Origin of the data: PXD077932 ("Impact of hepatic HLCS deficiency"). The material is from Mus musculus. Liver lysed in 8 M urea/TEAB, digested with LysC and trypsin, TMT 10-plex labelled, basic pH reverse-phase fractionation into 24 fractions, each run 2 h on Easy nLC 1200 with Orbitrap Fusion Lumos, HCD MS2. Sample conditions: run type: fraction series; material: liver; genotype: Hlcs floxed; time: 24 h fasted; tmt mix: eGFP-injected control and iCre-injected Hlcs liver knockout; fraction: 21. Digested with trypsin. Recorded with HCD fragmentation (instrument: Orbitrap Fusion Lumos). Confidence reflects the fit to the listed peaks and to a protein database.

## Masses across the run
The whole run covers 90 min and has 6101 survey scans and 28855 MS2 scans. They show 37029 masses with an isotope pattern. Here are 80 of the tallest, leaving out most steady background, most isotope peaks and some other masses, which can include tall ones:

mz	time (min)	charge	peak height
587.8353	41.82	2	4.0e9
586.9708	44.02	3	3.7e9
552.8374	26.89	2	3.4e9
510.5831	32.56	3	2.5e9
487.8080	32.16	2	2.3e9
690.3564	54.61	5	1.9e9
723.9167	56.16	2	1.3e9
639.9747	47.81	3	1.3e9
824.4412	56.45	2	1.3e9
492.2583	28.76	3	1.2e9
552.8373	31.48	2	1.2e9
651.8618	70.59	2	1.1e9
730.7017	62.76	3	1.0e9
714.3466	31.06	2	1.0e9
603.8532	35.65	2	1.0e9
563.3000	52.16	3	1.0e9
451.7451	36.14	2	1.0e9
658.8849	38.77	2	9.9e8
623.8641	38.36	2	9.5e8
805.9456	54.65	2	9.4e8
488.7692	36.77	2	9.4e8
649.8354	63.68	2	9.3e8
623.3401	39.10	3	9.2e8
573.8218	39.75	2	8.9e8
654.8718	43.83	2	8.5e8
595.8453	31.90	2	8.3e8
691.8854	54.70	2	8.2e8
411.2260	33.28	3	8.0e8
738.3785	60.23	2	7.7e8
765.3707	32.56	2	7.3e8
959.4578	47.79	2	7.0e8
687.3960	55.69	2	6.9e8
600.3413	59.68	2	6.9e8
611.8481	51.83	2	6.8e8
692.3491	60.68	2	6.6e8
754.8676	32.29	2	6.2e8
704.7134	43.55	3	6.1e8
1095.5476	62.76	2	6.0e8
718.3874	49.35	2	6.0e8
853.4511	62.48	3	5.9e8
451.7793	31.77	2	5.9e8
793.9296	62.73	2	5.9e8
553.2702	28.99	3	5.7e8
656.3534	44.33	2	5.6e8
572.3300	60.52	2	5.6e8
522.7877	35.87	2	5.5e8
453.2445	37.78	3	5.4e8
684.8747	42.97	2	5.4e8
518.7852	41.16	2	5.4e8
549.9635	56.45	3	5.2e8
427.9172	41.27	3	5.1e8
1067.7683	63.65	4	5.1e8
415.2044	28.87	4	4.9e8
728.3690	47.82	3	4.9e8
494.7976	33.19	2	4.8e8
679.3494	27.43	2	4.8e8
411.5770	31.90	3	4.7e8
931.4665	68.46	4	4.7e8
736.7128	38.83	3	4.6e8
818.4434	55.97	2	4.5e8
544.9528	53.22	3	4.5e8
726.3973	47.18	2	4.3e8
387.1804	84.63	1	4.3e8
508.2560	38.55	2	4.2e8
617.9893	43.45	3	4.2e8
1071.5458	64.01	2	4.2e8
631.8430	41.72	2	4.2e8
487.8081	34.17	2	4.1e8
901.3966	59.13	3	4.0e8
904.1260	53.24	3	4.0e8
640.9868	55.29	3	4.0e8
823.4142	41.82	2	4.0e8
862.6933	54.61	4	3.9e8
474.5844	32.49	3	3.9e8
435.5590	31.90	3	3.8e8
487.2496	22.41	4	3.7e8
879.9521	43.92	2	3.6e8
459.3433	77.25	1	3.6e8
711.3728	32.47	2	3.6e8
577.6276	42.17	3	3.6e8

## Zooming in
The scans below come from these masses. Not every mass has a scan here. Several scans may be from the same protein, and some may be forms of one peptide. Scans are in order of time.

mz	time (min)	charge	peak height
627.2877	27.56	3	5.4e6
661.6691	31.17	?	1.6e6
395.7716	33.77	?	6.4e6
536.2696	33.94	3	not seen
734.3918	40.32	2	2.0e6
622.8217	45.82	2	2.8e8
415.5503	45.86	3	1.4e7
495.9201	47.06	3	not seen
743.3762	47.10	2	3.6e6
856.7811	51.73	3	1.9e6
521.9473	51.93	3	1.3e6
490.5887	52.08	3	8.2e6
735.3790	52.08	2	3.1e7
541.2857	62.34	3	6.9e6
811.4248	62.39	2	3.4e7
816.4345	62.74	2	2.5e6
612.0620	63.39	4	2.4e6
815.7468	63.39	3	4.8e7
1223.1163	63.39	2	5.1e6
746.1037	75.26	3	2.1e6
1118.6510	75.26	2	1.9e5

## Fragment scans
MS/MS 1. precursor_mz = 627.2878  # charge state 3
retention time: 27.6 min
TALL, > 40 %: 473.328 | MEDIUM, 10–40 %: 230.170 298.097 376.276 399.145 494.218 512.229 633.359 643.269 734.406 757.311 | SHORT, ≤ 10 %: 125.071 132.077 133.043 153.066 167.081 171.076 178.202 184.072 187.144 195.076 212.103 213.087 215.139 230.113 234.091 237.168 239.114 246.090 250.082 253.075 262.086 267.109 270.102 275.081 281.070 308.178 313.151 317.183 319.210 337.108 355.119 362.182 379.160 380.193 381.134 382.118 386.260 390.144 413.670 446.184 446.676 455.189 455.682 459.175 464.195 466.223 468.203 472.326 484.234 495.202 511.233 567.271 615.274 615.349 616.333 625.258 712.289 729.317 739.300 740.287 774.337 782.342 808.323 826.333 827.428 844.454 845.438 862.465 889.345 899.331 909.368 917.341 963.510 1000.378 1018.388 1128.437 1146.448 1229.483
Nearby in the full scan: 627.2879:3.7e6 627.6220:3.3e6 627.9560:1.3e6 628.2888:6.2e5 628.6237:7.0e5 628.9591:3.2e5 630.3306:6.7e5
Assigned peaks: {"y1": 376.276, "y2": 473.328, "y2++": 237.168, "y3": 633.359, "y3++": 317.183, "y4": 734.406, "y5": 862.465, "y6": 963.510, "b2": 298.097, "b3": 399.145, "b4": 512.229, "b5": 643.269, "b6": 757.311, "b6++": 379.160, "b7": 917.341, "b7++": 459.175, "b8": 1018.388, "b9": 1146.448, "y3-H2O": 615.349, "y3-NH3": 616.333, "y5-H2O": 844.454, "y5-NH3": 845.438, "b3-H2O": 381.134, "b4-H2O": 494.218, "b5-H2O": 625.258, "b6-H2O": 739.300, "b6-NH3": 740.287, "b7-H2O": 899.331, "b8-H2O": 1000.378, "b9-H2O": 1128.437, "b10-H2O": 1229.483, "a1": 133.043, "a2": 270.102, "a4": 484.234, "a5": 615.274, "a6": 729.317, "a7": 889.345, "int TI-CO": 187.144, "int TQ-H2O": 212.103, "int TI": 215.139, "int TQ": 230.113, "int C(+57.02)T-CO": 234.091, "int HT": 239.114, "int MN": 246.090, "int C(+57.02)T": 262.086, "int NC(+57.02)": 275.081, "int C(+57.02)TQ": 390.144, "whole tag": 230.170}
Peptide candidates:
* C(+57.02)HTIMNC(+57.02)TQTC(+57.02)PK(+229.16): 0.99

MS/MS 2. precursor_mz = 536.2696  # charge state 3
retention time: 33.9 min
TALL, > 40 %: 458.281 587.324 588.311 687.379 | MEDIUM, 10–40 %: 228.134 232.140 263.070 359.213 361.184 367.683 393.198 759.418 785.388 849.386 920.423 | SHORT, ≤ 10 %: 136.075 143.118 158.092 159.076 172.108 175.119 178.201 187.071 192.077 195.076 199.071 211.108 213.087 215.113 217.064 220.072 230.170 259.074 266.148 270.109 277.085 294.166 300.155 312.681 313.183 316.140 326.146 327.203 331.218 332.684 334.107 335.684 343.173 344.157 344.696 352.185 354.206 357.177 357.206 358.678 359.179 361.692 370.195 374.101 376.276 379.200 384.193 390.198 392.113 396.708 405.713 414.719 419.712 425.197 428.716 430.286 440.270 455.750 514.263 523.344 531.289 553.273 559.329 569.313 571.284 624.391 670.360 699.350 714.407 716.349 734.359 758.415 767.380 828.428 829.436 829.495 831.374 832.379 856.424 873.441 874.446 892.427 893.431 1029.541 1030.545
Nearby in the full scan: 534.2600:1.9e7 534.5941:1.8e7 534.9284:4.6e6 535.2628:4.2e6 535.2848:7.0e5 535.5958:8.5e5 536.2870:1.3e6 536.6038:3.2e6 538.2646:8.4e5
Assigned peaks: {"y1": 175.119, "y2": 232.140, "y3": 361.184, "y4": 531.289, "y4++": 266.148, "y5": 588.311, "y6": 687.379, "y7": 758.415, "y8": 873.441, "b1": 359.213, "b2": 458.281, "b3": 587.324, "b4": 734.359, "b5": 849.386, "b6": 920.423, "y1-NH3": 158.092, "y2-NH3": 215.113, "y3-H2O": 343.173, "y3-NH3": 344.157, "y4-NH3": 514.263, "y5-NH3": 571.284, "y8-NH3++": 428.716, "b2-H2O": 440.270, "b3-H2O": 569.313, "b4-CH4SO": 670.360, "b4-H2O": 716.349, "b5-CH4SO": 785.388, "b5-H2O": 831.374, "b6-CH4SO": 856.424, "a1": 331.218, "a2": 430.286, "a3": 559.329, "a6": 892.427, "int DA-CO": 159.076, "int DA": 187.071, "int GK(+42.01)": 228.134, "int EM(+15.99)-H2O": 259.074, "int M(+15.99)D": 263.070, "int EM(+15.99)": 277.085, "int K(+42.01)E": 300.155, "int VGK(+42.01)": 327.203, "int M(+15.99)DA": 334.107, "int GK(+42.01)E": 357.177, "int EM(+15.99)D-H2O": 374.101, "int EM(+15.99)D": 392.113, "immonium K(ac)": 143.118, "whole tag": 230.170, "b5-H2O isotope": 832.379, "y8 isotope": 874.446}
Peptide candidates:
* (+229.16)-EVEM(+15.99)DAVGK(+42.01)EGR: 0.90

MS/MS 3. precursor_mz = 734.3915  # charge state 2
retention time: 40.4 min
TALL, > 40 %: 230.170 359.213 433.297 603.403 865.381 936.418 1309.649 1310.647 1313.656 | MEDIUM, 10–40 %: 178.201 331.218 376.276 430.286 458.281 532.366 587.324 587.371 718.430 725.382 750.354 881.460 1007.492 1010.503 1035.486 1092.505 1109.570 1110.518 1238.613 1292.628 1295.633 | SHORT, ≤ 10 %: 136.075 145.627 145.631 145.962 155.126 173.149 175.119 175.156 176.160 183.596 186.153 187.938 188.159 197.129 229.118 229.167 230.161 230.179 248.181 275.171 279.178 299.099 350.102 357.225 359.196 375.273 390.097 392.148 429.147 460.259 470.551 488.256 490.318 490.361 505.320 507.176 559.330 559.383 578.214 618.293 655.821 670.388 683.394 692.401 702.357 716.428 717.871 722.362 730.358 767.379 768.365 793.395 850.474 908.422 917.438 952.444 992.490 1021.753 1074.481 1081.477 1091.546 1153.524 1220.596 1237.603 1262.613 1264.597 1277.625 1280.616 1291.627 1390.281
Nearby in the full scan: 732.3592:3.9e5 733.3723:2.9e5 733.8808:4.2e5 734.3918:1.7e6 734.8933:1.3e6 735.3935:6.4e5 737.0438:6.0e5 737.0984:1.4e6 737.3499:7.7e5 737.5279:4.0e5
Compared with scan 2, the neutral mass is about 139.02 Da lighter. Shared peaks include that scan's b1, b2 and b3.
Assigned peaks: {"y1": 376.276, "y2": 433.297, "y3": 532.366, "y4": 603.403, "y5": 718.430, "y6": 881.460, "y7": 1010.503, "y8": 1109.570, "b1": 359.213, "b2": 458.281, "b3": 587.324, "b4": 750.354, "b5": 865.381, "b6": 936.418, "b7": 1035.486, "b8": 1092.505, "y7-H2O": 992.490, "a1": 331.218, "a2": 430.286, "a3": 559.330, "a4": 722.362, "a6": 908.422, "a7": 1007.492, "precursor-H2O++": 725.382, "int VE": 229.118, "int M(+31.99)DA": 350.102, "int VEM(+31.99)": 392.148, "int VEM(+31.99)D": 507.176, "whole tag": 230.170}
Peptide candidates:
* (+229.16)-EVEM(+31.99)DAVGK(+229.16): 0.90

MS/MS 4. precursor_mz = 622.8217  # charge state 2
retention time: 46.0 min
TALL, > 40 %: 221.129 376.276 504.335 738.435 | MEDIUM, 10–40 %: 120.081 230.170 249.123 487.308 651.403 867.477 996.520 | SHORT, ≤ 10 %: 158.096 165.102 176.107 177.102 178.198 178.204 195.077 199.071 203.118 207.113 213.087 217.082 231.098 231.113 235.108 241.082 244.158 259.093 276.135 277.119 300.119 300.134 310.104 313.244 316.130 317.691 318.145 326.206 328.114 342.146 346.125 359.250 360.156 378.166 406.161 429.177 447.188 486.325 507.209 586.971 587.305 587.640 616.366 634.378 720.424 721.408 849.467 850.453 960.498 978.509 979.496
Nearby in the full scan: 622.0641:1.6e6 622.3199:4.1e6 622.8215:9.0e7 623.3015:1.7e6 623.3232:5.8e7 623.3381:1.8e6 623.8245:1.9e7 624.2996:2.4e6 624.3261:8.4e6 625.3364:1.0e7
Assigned peaks: {"y1": 376.276, "y2": 504.335, "y3": 651.403, "y4": 738.435, "y5": 867.477, "y6": 996.520, "b2": 249.123, "b3": 378.166, "b4": 507.209, "y1-NH3": 359.250, "y2-H2O": 486.325, "y2-NH3": 487.308, "y3-NH3": 634.378, "y4-H2O": 720.424, "y4-NH3": 721.408, "y5-H2O": 849.467, "y5-NH3": 850.453, "y6-H2O": 978.509, "y6-NH3": 979.496, "b2-H2O": 231.113, "b3-H2O": 360.156, "a2": 221.129, "int ES-H2O": 199.071, "int SF-CO": 207.113, "int ES": 217.082, "int EE-CO": 231.098, "int SF": 235.108, "int EE-H2O": 241.082, "int EE": 259.093, "int FQ": 276.135, "int FE": 277.119, "int EES-H2O": 328.114, "int EES": 346.125, "int FEE": 406.161, "immonium F": 120.081, "whole tag": 230.170}
Peptide candidates:
* TFEESFQK(+229.16): 0.99

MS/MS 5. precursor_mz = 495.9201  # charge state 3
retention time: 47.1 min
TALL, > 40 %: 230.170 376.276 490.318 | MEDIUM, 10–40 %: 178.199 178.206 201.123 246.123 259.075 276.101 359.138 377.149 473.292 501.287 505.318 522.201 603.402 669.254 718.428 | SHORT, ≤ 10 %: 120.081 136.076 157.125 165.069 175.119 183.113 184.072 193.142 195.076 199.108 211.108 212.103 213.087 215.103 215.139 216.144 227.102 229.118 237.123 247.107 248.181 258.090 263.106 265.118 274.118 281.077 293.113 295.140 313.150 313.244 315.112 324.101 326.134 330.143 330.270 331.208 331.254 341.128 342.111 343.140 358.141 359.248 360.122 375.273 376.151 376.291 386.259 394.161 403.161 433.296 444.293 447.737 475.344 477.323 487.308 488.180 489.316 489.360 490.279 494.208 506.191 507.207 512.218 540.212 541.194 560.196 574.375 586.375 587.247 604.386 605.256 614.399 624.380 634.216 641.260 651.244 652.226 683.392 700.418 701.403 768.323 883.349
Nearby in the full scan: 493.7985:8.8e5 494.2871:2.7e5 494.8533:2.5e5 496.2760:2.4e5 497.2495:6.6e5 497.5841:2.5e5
Assigned peaks: {"y1": 376.276, "y2": 490.318, "y3": 603.402, "y4": 718.428, "b2": 276.101, "b3": 377.149, "b4": 540.212, "b5": 669.254, "b6": 768.323, "b7": 883.349, "y1-NH3": 359.248, "y2-NH3": 473.292, "y3-NH3": 586.375, "y4-H2O": 700.418, "y4-NH3": 701.403, "b2-CH4SO": 212.103, "b2-H2O": 258.090, "b2-NH3": 259.075, "b3-CH4SO": 313.150, "b3-H2O": 359.138, "b3-NH3": 360.122, "b4-H2O": 522.201, "b5-CH4SO": 605.256, "b5-H2O": 651.244, "b5-NH3": 652.226, "a4": 512.218, "a5": 641.260, "int EV-CO": 201.123, "int EV-H2O": 211.108, "int VD": 215.103, "int EV": 229.118, "int TY-CO": 237.123, "int TY-H2O": 247.107, "int TY": 265.118, "int YE": 293.113, "int TYE-H2O": 376.151, "int TYE": 394.161, "int YEVD": 507.207, "immonium Y": 136.076, "whole tag": 230.170}
Peptide candidates:
* M(+15.99)QTYEVDLNK(+229.16): 0.99

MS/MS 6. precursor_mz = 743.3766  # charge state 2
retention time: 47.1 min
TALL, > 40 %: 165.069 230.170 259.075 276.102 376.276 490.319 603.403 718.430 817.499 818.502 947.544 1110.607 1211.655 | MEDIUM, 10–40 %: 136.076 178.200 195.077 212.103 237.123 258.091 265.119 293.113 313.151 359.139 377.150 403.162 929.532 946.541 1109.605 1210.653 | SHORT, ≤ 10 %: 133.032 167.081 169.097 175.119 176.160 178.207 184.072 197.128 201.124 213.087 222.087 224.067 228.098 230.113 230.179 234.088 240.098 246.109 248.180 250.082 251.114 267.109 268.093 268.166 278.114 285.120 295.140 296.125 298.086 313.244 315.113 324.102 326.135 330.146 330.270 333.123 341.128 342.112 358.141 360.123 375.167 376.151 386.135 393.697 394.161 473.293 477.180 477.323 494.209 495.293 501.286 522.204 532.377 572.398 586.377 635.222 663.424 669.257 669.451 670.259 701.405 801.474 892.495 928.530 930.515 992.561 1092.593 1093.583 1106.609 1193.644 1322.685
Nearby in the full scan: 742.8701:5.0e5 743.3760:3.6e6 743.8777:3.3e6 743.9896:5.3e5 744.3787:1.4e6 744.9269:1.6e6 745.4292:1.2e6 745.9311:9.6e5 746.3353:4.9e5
The same neutral mass as scan 5, in a different charge state and at about the same time. Shared peaks include that scan's b2, b3, b5, y1, y2, y3 and y4.
Assigned peaks: {"y1": 376.276, "y2": 490.319, "y3": 603.403, "y4": 718.430, "y5": 817.499, "y6": 946.541, "y7": 1109.605, "y8": 1210.653, "b2": 276.102, "b3": 377.150, "b5": 669.257, "y2-NH3": 473.293, "y3-NH3": 586.377, "y4-NH3": 701.405, "y6-H2O": 928.530, "b2-CH4SO": 212.103, "b2-H2O": 258.091, "b2-NH3": 259.075, "b3-CH4SO": 313.151, "b3-H2O": 359.139, "b3-NH3": 360.123, "b4-H2O": 522.204, "int QT": 230.113, "int TY-CO": 237.123, "int TY": 265.119, "int YE": 293.113, "int TYE-H2O": 376.151, "int TYE": 394.161, "immonium Y": 136.076, "whole tag": 230.170}
Peptide candidates:
* M(+15.99)QTYEVDLNK(+229.16): 0.99

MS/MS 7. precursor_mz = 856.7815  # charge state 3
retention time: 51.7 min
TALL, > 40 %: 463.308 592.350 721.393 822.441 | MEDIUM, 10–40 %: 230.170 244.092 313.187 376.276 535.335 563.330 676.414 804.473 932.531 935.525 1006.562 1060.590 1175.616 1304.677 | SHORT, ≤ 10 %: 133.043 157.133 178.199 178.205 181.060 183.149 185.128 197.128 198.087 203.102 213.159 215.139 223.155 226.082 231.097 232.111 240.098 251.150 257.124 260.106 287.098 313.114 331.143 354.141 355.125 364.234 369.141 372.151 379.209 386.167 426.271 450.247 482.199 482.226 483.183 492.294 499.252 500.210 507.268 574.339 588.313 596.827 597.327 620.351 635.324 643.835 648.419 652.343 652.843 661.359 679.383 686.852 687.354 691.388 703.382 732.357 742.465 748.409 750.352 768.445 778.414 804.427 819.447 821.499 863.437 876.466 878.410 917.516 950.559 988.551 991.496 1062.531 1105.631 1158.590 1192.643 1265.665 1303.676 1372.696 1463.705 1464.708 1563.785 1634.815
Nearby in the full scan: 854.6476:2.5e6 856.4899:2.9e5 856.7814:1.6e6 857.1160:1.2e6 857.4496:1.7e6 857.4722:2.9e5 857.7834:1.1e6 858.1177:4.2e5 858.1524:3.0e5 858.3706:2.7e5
Assigned peaks: {"y1": 376.276, "y2": 463.308, "y3": 592.350, "y4": 721.393, "y5": 822.441, "y6": 935.525, "y7": 1006.562, "y8": 1105.631, "y9": 1265.665, "b2": 185.128, "b3": 313.187, "b4": 426.271, "b5": 563.330, "b6": 676.414, "b7": 804.473, "b8": 932.531, "b9": 1060.590, "b10": 1175.616, "b10++": 588.313, "b11": 1303.676, "b11++": 652.343, "b12": 1463.705, "b12++": 732.357, "y2-H2O++": 223.155, "y3-H2O": 574.339, "y4-H2O": 703.382, "y5-H2O": 804.427, "y6-H2O": 917.516, "y7-H2O": 988.551, "b10-NH3": 1158.590, "b11-NH3++": 643.835, "a2": 157.133, "a5": 535.335, "a6": 648.419, "int IT-H2O": 197.128, "int TE-CO": 203.102, "int IT": 215.139, "int TE": 231.097, "int C(+57.02)V-CO": 232.111, "int QD": 244.092, "int IH": 251.150, "int QQ": 257.124, "int C(+57.02)V": 260.106, "int C(+57.02)VA": 331.143, "int IHI": 364.234, "int QQD": 372.151, "int QIH": 379.209, "int AQIH": 450.247, "int QIHI": 492.294, "int QQQD": 500.210, "int HIQQ": 507.268, "immonium C(cam)": 133.043, "whole tag": 230.170, "b11++ isotope": 652.843, "b11 isotope": 1304.677, "b12 isotope": 1464.708}
Peptide candidates:
* LAQIHIQQQDQC(+57.02)VAITEESK(+229.16): 0.99

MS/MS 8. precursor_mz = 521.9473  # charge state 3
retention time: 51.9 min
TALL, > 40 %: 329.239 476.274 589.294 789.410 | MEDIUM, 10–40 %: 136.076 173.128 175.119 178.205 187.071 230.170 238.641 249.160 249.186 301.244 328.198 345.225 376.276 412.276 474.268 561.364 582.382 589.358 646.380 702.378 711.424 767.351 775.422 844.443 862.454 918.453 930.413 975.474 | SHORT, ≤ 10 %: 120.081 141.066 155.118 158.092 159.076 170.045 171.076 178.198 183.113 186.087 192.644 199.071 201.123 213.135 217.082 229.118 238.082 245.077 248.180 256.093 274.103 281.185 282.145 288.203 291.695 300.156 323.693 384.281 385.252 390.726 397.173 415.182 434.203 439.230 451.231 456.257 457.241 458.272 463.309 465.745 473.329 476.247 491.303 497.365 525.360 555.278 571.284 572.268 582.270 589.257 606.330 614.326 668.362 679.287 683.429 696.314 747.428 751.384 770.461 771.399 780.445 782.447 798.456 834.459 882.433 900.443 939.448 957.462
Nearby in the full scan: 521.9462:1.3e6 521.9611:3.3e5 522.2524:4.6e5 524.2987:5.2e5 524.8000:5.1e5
Assigned peaks: {"y1": 175.119, "y2": 345.225, "y3": 474.268, "y4": 589.294, "y5": 702.378, "y6": 789.410, "y7": 918.453, "y8": 975.474, "b1": 329.239, "b2": 476.274, "b3": 589.358, "b4": 646.380, "b5": 775.422, "b6": 862.454, "y1-NH3": 158.092, "y2-NH3": 328.198, "y3-H2O": 456.257, "y3-NH3": 457.241, "y4-H2O": 571.284, "y4-NH3": 572.268, "y6-H2O": 771.399, "y7-H2O": 900.443, "y8-H2O": 957.462, "b2-CH4SO": 412.276, "b3-CH4SO": 525.360, "b4-CH4SO": 582.382, "b5-CH4SO": 711.424, "b6-CH4SO": 798.456, "b6-H2O": 844.443, "a1": 301.244, "a3": 561.364, "a5": 747.428, "a6": 834.459, "int GE-CO": 159.076, "int SI-CO": 173.128, "int SI-H2O": 183.113, "int GE": 187.071, "int ES-H2O": 199.071, "int SI": 201.123, "int ES": 217.082, "int ID": 229.118, "int DE": 245.077, "int GES-H2O": 256.093, "int GES": 274.103, "int EK(+42.01)-H2O": 282.145, "int EK(+42.01)": 300.156, "int DEK(+42.01)-H2O": 397.173, "int DEK(+42.01)": 415.182, "whole tag": 230.170}
Peptide candidates:
* (+229.16)-VM(+15.99)IGESIDEK(+42.01)R: 0.90

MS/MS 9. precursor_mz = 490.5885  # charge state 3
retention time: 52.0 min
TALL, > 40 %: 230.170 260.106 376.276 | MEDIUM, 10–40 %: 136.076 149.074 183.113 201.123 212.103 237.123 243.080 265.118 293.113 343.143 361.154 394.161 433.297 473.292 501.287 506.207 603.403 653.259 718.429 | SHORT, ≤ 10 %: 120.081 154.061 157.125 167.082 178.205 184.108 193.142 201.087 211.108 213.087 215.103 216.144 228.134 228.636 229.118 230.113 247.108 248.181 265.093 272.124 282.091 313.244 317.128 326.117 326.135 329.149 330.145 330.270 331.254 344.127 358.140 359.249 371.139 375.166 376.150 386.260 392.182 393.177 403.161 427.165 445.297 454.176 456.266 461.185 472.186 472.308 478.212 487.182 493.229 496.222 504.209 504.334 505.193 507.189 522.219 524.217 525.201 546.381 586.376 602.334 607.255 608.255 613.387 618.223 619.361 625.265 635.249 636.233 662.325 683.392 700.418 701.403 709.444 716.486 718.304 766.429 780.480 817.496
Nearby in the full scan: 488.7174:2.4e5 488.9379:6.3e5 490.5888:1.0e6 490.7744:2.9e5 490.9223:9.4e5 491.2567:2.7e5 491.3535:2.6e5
Relative to scan 5, this peptide measures about 15.99 Da lighter. The peaks in common include that scan's y1, y3 and y4. Shifted by that mass: that scan's b2 to 260.106, b3 to 361.154, b4 to 524.217, b5 to 653.259.
Assigned peaks: {"y1": 376.276, "y3": 603.403, "y4": 718.429, "y5": 817.496, "b2": 260.106, "b3": 361.154, "b4": 524.217, "b5": 653.259, "y1-NH3": 359.249, "y2-H2O": 472.308, "y2-NH3": 473.292, "y3-NH3": 586.376, "y4-H2O": 700.418, "y4-NH3": 701.403, "b2-NH3": 243.080, "b3-H2O": 343.143, "b3-NH3": 344.127, "b4-H2O": 506.207, "b4-NH3": 507.189, "b5-H2O": 635.249, "b5-NH3": 636.233, "a4": 496.222, "a5": 625.265, "int EV-CO": 201.123, "int EV-H2O": 211.108, "int QT-H2O": 212.103, "int VD": 215.103, "int LN": 228.134, "int EV": 229.118, "int QT": 230.113, "int TY-CO": 237.123, "int TY-H2O": 247.108, "int TY": 265.118, "int YE": 293.113, "int QTY-H2O": 375.166, "int TYE-H2O": 376.150, "int YEV": 392.182, "int QTY": 393.177, "int TYE": 394.161, "int TYEV": 493.229, "int QTYE": 522.219, "immonium Y": 136.076, "whole tag": 230.170}
Peptide candidates:
* MQTYEVDLNK(+229.16): 0.99

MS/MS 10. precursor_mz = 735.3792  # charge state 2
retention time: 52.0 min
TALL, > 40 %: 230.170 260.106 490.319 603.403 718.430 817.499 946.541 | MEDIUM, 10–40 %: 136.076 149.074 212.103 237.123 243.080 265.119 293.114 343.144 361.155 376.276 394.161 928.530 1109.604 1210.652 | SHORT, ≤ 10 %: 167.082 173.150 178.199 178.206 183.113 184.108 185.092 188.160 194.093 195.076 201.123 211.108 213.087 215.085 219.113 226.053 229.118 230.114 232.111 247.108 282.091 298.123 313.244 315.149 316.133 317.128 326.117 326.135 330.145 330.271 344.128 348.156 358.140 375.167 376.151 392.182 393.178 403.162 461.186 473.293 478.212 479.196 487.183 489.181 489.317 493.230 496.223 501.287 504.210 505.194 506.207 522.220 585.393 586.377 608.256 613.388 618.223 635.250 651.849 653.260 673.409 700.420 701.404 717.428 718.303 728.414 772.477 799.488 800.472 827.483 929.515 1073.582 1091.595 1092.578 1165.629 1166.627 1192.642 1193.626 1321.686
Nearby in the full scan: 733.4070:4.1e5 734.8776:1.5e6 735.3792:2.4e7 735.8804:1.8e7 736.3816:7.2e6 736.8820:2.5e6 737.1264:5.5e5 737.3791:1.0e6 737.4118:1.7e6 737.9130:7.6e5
The same neutral mass as scan 9, in a different charge state and at about the same time. Shared peaks include that scan's b2, b3, b5, y1, y3, y4 and y5.
Assigned peaks: {"y1": 376.276, "y2": 490.319, "y3": 603.403, "y4": 718.430, "y5": 817.499, "y6": 946.541, "y7": 1109.604, "y8": 1210.652, "b2": 260.106, "b3": 361.155, "b5": 653.260, "y2-NH3": 473.293, "y3-H2O": 585.393, "y3-NH3": 586.377, "y4-H2O": 700.420, "y4-NH3": 701.404, "y5-H2O": 799.488, "y5-NH3": 800.472, "y6-H2O": 928.530, "y6-NH3": 929.515, "y7-H2O": 1091.595, "y7-NH3": 1092.578, "y8-H2O": 1192.642, "y8-NH3": 1193.626, "y9-NH3": 1321.686, "b2-NH3": 243.080, "b3-H2O": 343.144, "b3-NH3": 344.128, "b4-H2O": 506.207, "b5-H2O": 635.250, "a2": 232.111, "int EV-CO": 201.123, "int EV-H2O": 211.108, "int QT-H2O": 212.103, "int EV": 229.118, "int QT": 230.114, "int TY-CO": 237.123, "int TY-H2O": 247.108, "int TY": 265.119, "int YE": 293.114, "int QTY-H2O": 375.167, "int TYE-H2O": 376.151, "int YEV": 392.182, "int QTY": 393.178, "int TYE": 394.161, "int TYEV": 493.230, "int QTYE": 522.220, "immonium Y": 136.076, "whole tag": 230.170}
Peptide candidates:
* MQTYEVDLNK(+229.16): 0.99

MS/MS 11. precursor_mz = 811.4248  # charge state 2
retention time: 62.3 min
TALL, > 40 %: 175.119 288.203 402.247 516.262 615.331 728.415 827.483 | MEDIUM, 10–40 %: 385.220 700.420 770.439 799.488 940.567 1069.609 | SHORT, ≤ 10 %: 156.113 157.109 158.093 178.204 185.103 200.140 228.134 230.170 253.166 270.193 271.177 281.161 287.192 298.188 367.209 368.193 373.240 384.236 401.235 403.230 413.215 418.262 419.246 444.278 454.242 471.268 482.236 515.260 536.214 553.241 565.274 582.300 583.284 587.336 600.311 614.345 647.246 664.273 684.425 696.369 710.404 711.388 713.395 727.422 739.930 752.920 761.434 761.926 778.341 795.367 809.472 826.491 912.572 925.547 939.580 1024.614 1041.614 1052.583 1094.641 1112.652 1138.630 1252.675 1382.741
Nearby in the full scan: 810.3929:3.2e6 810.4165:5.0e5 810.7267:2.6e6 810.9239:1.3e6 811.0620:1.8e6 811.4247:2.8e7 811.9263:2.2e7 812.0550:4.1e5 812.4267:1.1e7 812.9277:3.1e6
Assigned peaks: {"y1": 175.119, "y2": 288.203, "y3": 402.247, "y4": 553.241, "y6": 795.367, "b1": 287.192, "b2": 401.235, "b3": 516.262, "b4": 615.331, "b5": 728.415, "b6": 827.483, "b7": 940.567, "b8": 1069.609, "y1-H2O": 157.109, "y1-NH3": 158.093, "y2-H2O": 270.193, "y2-NH3": 271.177, "y3-H2O": 384.236, "y3-NH3": 385.220, "y4-NH3": 536.214, "y5-H2O": 664.273, "y6-NH3": 778.341, "b5-H2O": 710.404, "b5-NH3": 711.388, "b6-H2O": 809.472, "b8-NH3": 1052.583, "a2": 373.240, "a4": 587.336, "a5": 700.420, "a6": 799.488, "a7": 912.572, "a8": 1041.614, "int NL-CO": 200.140, "int NL": 228.134, "whole tag": 230.170}
Peptide candidates:
* (+229.16)-GNDVLVIEC(+47.98)NLR: 0.90

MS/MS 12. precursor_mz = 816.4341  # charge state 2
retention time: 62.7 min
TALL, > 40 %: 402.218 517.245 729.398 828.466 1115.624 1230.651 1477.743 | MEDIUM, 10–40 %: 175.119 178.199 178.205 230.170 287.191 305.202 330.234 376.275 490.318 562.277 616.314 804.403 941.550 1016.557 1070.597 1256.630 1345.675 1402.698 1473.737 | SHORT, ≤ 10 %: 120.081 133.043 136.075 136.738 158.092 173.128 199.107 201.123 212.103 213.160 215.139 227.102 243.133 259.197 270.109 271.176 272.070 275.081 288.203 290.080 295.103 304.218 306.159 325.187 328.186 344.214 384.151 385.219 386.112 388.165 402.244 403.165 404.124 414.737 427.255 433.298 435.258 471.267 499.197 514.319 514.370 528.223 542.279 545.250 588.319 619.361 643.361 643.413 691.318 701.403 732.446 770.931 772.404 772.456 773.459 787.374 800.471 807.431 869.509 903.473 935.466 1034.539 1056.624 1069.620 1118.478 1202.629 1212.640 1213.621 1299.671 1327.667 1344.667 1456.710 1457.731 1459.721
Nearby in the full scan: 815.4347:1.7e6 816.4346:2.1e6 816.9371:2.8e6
Against scan 11, the neutral mass is about 10.02 Da heavier. The peaks in common include scan 11's b1, y1, y2 and y3.
Assigned peaks: {"y1": 175.119, "y2": 288.203, "y3": 402.244, "y4": 562.277, "y5": 691.318, "y6": 804.403, "y7": 903.473, "y8": 1016.557, "y9": 1115.624, "y10": 1230.651, "y11": 1345.675, "b1": 287.191, "b2": 402.218, "b3": 517.245, "b4": 616.314, "b5": 729.398, "b6": 828.466, "b7": 941.550, "b8": 1070.597, "b10": 1344.667, "y1-NH3": 158.092, "y2-NH3": 271.176, "y3-NH3": 385.219, "y4-NH3": 545.250, "y6-NH3": 787.374, "y10-H2O": 1212.640, "a1": 259.197, "a4": 588.319, "a5": 701.403, "a6": 800.471, "precursor-H2O++": 807.431, "int VL": 213.160, "int IE-CO": 215.139, "int IE": 243.133, "int EC(+57.02)-H2O": 272.070, "int C(+57.02)N": 275.081, "int EC(+57.02)": 290.080, "int DVL": 328.186, "int EC(+57.02)N-H2O": 386.112, "int C(+57.02)NL": 388.165, "int IEC(+57.02)": 403.165, "int EC(+57.02)N": 404.124, "int DVLV": 427.255, "immonium C(cam)": 133.043, "whole tag": 230.170}
Peptide candidates:
* (+229.16)-GN(+0.98)DVLVIEC(+57.02)NLR: 0.99

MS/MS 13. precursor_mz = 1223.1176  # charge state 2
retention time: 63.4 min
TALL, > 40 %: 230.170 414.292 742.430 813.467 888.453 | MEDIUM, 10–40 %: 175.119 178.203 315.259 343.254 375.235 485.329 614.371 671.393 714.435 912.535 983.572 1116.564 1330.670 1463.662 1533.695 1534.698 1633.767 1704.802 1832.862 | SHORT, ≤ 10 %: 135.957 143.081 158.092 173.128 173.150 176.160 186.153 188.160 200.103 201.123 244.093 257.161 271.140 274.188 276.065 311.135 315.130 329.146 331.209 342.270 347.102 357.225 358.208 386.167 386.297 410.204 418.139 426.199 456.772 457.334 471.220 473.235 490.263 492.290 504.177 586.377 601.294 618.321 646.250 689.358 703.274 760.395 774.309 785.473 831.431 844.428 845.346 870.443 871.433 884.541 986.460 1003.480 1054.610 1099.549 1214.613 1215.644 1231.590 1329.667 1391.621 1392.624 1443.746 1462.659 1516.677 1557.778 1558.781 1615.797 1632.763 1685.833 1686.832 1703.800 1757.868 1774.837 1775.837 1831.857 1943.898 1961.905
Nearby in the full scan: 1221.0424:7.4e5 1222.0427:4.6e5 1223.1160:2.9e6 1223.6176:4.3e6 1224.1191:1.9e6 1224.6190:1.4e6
Assigned peaks: {"y1": 175.119, "y2": 274.188, "y3": 375.235, "y4": 490.263, "y5": 618.321, "y6": 689.358, "y7": 760.395, "y8": 831.431, "y9": 888.453, "y10": 1003.480, "y11": 1116.564, "y12": 1231.590, "y13": 1391.621, "y14": 1462.659, "y15": 1533.695, "y16": 1632.763, "y17": 1703.800, "y18": 1774.837, "y19": 1831.857, "b1": 343.254, "b2": 414.292, "b3": 485.329, "b4": 614.371, "b5": 671.393, "b6": 742.430, "b7": 813.467, "b8": 912.535, "b9": 983.572, "b10": 1054.610, "b12": 1329.667, "b14": 1557.778, "b16": 1685.833, "y1-NH3": 158.092, "y2-NH3": 257.161, "y3-H2O": 357.225, "y3-NH3": 358.208, "y4-NH3": 473.235, "y5-NH3": 601.294, "y9-H2O": 870.443, "y9-NH3": 871.433, "y10-NH3": 986.460, "y15-NH3": 1516.677, "a1": 315.259, "a2": 386.297, "a3": 457.334, "a4": 586.377, "a6": 714.435, "a7": 785.473, "a8": 884.541, "precursor-NH3++": 1214.613, "int AA": 143.081, "int TV-CO": 173.128, "int AQ": 200.103, "int TV": 201.123, "int QD": 244.093, "int AAQ": 271.140, "int C(+57.02)D": 276.065, "int AQD": 315.130, "int AAEG": 329.146, "int AC(+57.02)D": 347.102, "int AAQD": 386.167, "int AAC(+57.02)D": 418.139, "int C(+57.02)DLD": 504.177, "whole tag": 230.170, "b12 isotope": 1330.670, "y13 isotope": 1392.624, "y14 isotope": 1463.662, "y15 isotope": 1534.698, "b14 isotope": 1558.781}
Peptide candidates:
* (+229.16)-LAAEGAAVAAC(+57.02)DLDGAAAQDTVR: 0.99

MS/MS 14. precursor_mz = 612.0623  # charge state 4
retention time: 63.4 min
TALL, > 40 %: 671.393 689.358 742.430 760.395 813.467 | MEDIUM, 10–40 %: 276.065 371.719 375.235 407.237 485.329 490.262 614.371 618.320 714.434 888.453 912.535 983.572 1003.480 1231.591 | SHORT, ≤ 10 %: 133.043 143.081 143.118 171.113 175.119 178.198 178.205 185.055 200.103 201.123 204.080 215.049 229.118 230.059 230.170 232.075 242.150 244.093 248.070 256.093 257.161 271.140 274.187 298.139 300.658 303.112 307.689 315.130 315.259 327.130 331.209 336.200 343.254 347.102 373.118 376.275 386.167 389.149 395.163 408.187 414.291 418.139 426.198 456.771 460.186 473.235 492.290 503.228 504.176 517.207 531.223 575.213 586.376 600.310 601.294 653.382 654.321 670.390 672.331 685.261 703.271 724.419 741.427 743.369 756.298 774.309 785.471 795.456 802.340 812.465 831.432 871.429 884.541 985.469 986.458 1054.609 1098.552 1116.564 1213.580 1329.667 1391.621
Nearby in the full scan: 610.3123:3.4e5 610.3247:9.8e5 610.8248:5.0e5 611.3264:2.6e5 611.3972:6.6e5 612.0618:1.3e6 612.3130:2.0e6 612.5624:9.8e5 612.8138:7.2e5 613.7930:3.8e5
Same neutral mass as scan 13, at another charge and at about the same time. Recurring here: that scan's y6, y7, y8, y9, y10, y11, y12 and y13.
Assigned peaks: {"y1": 175.119, "y2": 274.187, "y3": 375.235, "y4": 490.262, "y5": 618.320, "y6": 689.358, "y7": 760.395, "y8": 831.432, "y9": 888.453, "y10": 1003.480, "y11": 1116.564, "y12": 1231.591, "y13": 1391.621, "b1": 343.254, "b2": 414.291, "b3": 485.329, "b4": 614.371, "b5": 671.393, "b6": 742.430, "b7": 813.467, "b8": 912.535, "b9": 983.572, "b10": 1054.609, "b12": 1329.667, "y2-NH3": 257.161, "y4-NH3": 473.235, "y5-H2O": 600.310, "y5-NH3": 601.294, "y5-H2O++": 300.658, "y6-NH3": 672.331, "y7-NH3": 743.369, "y9-NH3": 871.429, "y10-H2O": 985.469, "y10-NH3": 986.458, "y11-H2O": 1098.552, "y12-H2O": 1213.580, "b5-H2O": 653.382, "b6-H2O": 724.419, "b7-H2O": 795.456, "a1": 315.259, "a4": 586.376, "a6": 714.434, "a7": 785.471, "a8": 884.541, "int AA": 143.081, "int AV-CO": 143.118, "int AV": 171.113, "int AQ": 200.103, "int TV": 201.123, "int AC(+57.02)-CO": 204.080, "int DL": 229.118, "int AC(+57.02)": 232.075, "int AAV": 242.150, "int QD": 244.093, "int C(+57.02)D-CO": 248.070, "int AAQ": 271.140, "int C(+57.02)D": 276.065, "int AAC(+57.02)": 303.112, "int AQD": 315.130, "int AC(+57.02)D": 347.102, "int AAQD": 386.167, "int C(+57.02)DL": 389.149, "int AAC(+57.02)D": 418.139, "int AC(+57.02)DL": 460.186, "int C(+57.02)DLD": 504.176, "immonium C(cam)": 133.043, "whole tag": 230.170}
Peptide candidates:
* (+229.16)-LAAEGAAVAAC(+57.02)DLDGAAAQDTVR: 0.99

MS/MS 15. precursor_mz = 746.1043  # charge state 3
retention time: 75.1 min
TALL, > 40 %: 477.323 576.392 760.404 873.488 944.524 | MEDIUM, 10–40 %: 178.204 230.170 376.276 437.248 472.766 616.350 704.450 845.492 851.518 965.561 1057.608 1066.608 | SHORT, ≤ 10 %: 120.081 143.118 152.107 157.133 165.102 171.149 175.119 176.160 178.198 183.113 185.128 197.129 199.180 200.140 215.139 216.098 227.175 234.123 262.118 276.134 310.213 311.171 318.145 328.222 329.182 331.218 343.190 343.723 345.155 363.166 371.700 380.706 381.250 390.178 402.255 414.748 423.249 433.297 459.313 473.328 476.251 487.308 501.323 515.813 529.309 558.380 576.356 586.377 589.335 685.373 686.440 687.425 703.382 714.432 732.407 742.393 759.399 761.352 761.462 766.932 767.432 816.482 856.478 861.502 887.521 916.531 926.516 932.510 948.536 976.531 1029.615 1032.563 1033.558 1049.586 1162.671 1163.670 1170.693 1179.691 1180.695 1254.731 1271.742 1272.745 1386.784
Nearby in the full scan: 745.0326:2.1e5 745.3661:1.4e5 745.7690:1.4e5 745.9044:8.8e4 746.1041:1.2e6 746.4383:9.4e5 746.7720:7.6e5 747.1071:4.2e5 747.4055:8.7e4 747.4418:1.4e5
Assigned peaks: {"y1": 376.276, "y2": 477.323, "y3": 576.392, "y4": 704.450, "y5": 851.518, "y6": 965.561, "y7": 1066.608, "y8": 1179.691, "b1": 331.218, "b2": 402.255, "b3": 501.323, "b4": 616.350, "b5": 703.382, "b6": 760.404, "b7": 873.488, "b8": 944.524, "b9": 1057.608, "b10": 1170.693, "b11": 1271.742, "y2-H2O": 459.313, "y3-H2O": 558.380, "y4-H2O": 686.440, "y4-NH3": 687.425, "y4-H2O++": 343.723, "y6-NH3": 948.536, "y7-NH3": 1049.586, "y8-NH3": 1162.671, "b5-H2O": 685.373, "b6-H2O": 742.393, "b8-H2O": 926.516, "a3": 473.328, "a6": 732.407, "a7": 845.492, "a8": 916.531, "a9": 1029.615, "int IA-CO": 157.133, "int IA": 185.128, "int LT-H2O": 197.129, "int LL-CO": 199.180, "int LT": 215.139, "int TN": 216.098, "int LL": 227.175, "int NF-CO": 234.123, "int NF": 262.118, "int FQ": 276.134, "int LLT-H2O": 310.213, "int LTN-H2O": 311.171, "int LLT": 328.222, "int LTN": 329.182, "int TNF-H2O": 345.155, "int TNF": 363.166, "int NFQ": 390.178, "int LTNF": 476.251, "immonium F": 120.081, "whole tag": 230.170, "y8-NH3 isotope": 1163.670, "y8 isotope": 1180.695, "b11 isotope": 1272.745}
Peptide candidates:
* (+229.16)-TAVDSGIALLTNFQVTK(+229.16): 0.99

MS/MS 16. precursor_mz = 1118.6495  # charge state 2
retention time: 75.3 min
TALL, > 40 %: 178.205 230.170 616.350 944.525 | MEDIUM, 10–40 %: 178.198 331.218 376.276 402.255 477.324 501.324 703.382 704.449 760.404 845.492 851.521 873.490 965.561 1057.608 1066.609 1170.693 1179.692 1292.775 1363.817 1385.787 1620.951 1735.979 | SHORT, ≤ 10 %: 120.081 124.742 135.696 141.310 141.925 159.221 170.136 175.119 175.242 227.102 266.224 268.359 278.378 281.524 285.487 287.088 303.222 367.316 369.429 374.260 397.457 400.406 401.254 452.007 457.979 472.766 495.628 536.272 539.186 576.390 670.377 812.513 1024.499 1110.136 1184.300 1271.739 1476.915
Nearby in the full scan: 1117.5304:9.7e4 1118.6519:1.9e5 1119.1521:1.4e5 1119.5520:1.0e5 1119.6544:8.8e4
The same neutral mass as scan 15, at another charge and at about the same time. The peaks in common include that scan's y1, y2, y3, y4, y5, y6, y7 and y8.
Assigned peaks: {"y1": 376.276, "y2": 477.324, "y3": 576.390, "y4": 704.449, "y5": 851.521, "y6": 965.561, "y7": 1066.609, "y8": 1179.692, "y9": 1292.775, "y10": 1363.817, "y13": 1620.951, "y14": 1735.979, "b1": 331.218, "b2": 402.255, "b3": 501.324, "b4": 616.350, "b5": 703.382, "b6": 760.404, "b7": 873.490, "b8": 944.525, "b9": 1057.608, "b10": 1170.693, "b11": 1271.739, "b12": 1385.787, "a1": 303.222, "a2": 374.260, "a7": 845.492, "precursor-NH3++": 1110.136, "immonium F": 120.081, "whole tag": 230.170}
Peptide candidates:
* (+229.16)-TAVDSGIALLTNFQVTK(+229.16): 0.99

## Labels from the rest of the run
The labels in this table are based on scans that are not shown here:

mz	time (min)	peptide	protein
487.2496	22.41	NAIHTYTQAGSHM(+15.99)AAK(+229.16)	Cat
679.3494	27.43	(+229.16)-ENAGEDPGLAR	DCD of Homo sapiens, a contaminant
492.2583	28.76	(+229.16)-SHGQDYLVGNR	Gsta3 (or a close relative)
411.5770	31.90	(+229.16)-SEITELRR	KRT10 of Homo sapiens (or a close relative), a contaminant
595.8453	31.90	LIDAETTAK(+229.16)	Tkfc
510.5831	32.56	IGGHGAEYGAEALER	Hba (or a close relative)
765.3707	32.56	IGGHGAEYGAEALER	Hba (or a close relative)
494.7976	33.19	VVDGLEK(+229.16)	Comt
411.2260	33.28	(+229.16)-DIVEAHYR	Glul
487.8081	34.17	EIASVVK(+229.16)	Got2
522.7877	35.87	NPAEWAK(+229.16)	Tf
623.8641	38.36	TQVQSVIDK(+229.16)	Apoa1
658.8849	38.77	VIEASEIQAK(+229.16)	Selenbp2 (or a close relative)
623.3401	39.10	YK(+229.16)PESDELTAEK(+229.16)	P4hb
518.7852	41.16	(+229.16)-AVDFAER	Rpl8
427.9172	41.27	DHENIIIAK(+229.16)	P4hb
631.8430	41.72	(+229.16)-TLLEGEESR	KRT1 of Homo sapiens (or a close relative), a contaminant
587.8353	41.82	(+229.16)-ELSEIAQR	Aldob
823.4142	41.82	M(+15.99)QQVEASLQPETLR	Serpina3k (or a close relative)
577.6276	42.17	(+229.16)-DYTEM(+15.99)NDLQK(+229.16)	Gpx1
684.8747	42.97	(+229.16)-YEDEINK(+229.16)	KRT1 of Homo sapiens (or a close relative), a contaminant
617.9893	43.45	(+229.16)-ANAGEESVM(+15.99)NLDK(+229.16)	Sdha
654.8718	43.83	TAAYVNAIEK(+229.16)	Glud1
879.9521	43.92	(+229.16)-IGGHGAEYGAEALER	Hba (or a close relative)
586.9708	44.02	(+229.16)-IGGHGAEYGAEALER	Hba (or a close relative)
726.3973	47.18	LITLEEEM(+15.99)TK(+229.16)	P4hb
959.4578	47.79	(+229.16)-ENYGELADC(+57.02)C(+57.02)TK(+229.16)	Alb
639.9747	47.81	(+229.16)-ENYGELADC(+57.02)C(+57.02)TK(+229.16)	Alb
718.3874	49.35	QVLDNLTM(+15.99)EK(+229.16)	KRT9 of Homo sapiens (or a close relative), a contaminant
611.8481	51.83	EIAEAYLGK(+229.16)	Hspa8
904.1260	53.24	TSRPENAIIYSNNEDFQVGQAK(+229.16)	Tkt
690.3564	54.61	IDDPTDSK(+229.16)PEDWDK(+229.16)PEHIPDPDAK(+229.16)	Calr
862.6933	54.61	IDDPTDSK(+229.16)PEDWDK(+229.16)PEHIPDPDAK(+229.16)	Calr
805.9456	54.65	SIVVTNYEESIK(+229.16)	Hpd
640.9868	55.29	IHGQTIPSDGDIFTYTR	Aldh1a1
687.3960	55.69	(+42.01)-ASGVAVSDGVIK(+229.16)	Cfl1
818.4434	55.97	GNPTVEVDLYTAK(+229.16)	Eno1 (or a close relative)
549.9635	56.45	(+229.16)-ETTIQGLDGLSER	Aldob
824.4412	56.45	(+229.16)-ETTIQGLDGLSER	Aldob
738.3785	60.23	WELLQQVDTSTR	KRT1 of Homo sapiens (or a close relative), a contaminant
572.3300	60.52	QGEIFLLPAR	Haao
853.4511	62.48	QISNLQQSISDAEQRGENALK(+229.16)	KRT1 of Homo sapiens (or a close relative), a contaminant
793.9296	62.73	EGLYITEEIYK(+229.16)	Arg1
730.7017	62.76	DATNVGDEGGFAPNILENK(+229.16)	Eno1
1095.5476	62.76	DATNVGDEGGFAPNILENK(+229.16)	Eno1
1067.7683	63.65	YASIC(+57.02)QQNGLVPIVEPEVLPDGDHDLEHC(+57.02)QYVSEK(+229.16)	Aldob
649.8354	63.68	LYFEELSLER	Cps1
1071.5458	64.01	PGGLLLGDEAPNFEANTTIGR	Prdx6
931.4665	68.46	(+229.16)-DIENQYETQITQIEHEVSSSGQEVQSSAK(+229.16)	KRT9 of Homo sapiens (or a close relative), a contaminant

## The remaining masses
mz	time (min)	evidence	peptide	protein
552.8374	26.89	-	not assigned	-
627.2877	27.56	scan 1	C(+57.02)HTIMNC(+57.02)TQTC(+57.02)PK(+229.16)	Sdhb
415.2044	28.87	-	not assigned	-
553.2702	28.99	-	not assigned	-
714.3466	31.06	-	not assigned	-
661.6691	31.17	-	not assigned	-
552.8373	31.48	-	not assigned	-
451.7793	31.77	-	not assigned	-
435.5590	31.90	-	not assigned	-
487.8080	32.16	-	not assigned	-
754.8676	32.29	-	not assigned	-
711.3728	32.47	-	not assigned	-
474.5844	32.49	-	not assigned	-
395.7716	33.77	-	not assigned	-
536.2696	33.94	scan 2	(+229.16)-EVEM(+15.99)DAVGK(+42.01)EGR	Cps1
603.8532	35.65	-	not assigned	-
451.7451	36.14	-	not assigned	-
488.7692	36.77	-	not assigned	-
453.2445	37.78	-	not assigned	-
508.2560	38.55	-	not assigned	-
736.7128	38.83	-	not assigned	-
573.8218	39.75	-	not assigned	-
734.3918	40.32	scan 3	(+229.16)-EVEM(+31.99)DAVGK(+229.16)	Cps1
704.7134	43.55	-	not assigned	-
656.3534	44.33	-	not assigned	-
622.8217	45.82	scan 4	TFEESFQK(+229.16)	Cps1
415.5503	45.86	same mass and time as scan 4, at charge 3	TFEESFQK(+229.16)	Cps1
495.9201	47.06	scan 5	M(+15.99)QTYEVDLNK(+229.16)	Sdhb
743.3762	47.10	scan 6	M(+15.99)QTYEVDLNK(+229.16)	Sdhb
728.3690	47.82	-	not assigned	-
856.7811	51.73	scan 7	LAQIHIQQQDQC(+57.02)VAITEESK(+229.16)	Dctn3
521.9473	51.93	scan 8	(+229.16)-VM(+15.99)IGESIDEK(+42.01)R	Cps1
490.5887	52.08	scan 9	MQTYEVDLNK(+229.16)	Sdhb
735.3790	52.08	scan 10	MQTYEVDLNK(+229.16)	Sdhb
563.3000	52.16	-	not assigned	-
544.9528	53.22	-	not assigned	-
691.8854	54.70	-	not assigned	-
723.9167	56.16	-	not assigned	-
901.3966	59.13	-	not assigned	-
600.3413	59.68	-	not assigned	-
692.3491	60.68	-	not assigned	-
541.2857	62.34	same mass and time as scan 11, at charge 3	(+229.16)-GNDVLVIEC(+47.98)NLR	Cps1
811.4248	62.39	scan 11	(+229.16)-GNDVLVIEC(+47.98)NLR	Cps1
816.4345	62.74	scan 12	(+229.16)-GN(+0.98)DVLVIEC(+57.02)NLR	Cps1
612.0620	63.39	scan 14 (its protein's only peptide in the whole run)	(+229.16)-LAAEGAAVAAC(+57.02)DLDGAAAQDTVR	Hsd17b8 (rests on one peptide)
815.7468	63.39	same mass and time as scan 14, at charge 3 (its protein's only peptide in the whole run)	(+229.16)-LAAEGAAVAAC(+57.02)DLDGAAAQDTVR	Hsd17b8 (rests on one peptide)
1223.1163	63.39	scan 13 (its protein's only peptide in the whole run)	(+229.16)-LAAEGAAVAAC(+57.02)DLDGAAAQDTVR	Hsd17b8 (rests on one peptide)
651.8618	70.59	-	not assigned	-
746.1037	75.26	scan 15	(+229.16)-TAVDSGIALLTNFQVTK(+229.16)	Cps1
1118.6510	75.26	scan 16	(+229.16)-TAVDSGIALLTNFQVTK(+229.16)	Cps1
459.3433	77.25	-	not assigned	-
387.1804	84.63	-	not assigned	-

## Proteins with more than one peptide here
- Scans 1, 5, 6, 9 and 10: 2 peptides of Succinate dehydrogenase [ubiquinone] iron-sulfur subunit, mitochondrial (Sdhb, Q9CQA3). These scans cover residues 60-69 and 245-257 of its 282 residues.
- Scans 2, 3, 4, 8, 11, 12, 15 and 16: 6 peptides of Carbamoyl-phosphate synthase [ammonia], mitochondrial (Cps1, Q8C196). These scans cover residues 804-811, 1175-1186, 1248-1259, 1282-1292 and 1455-1471 of its 1500 residues.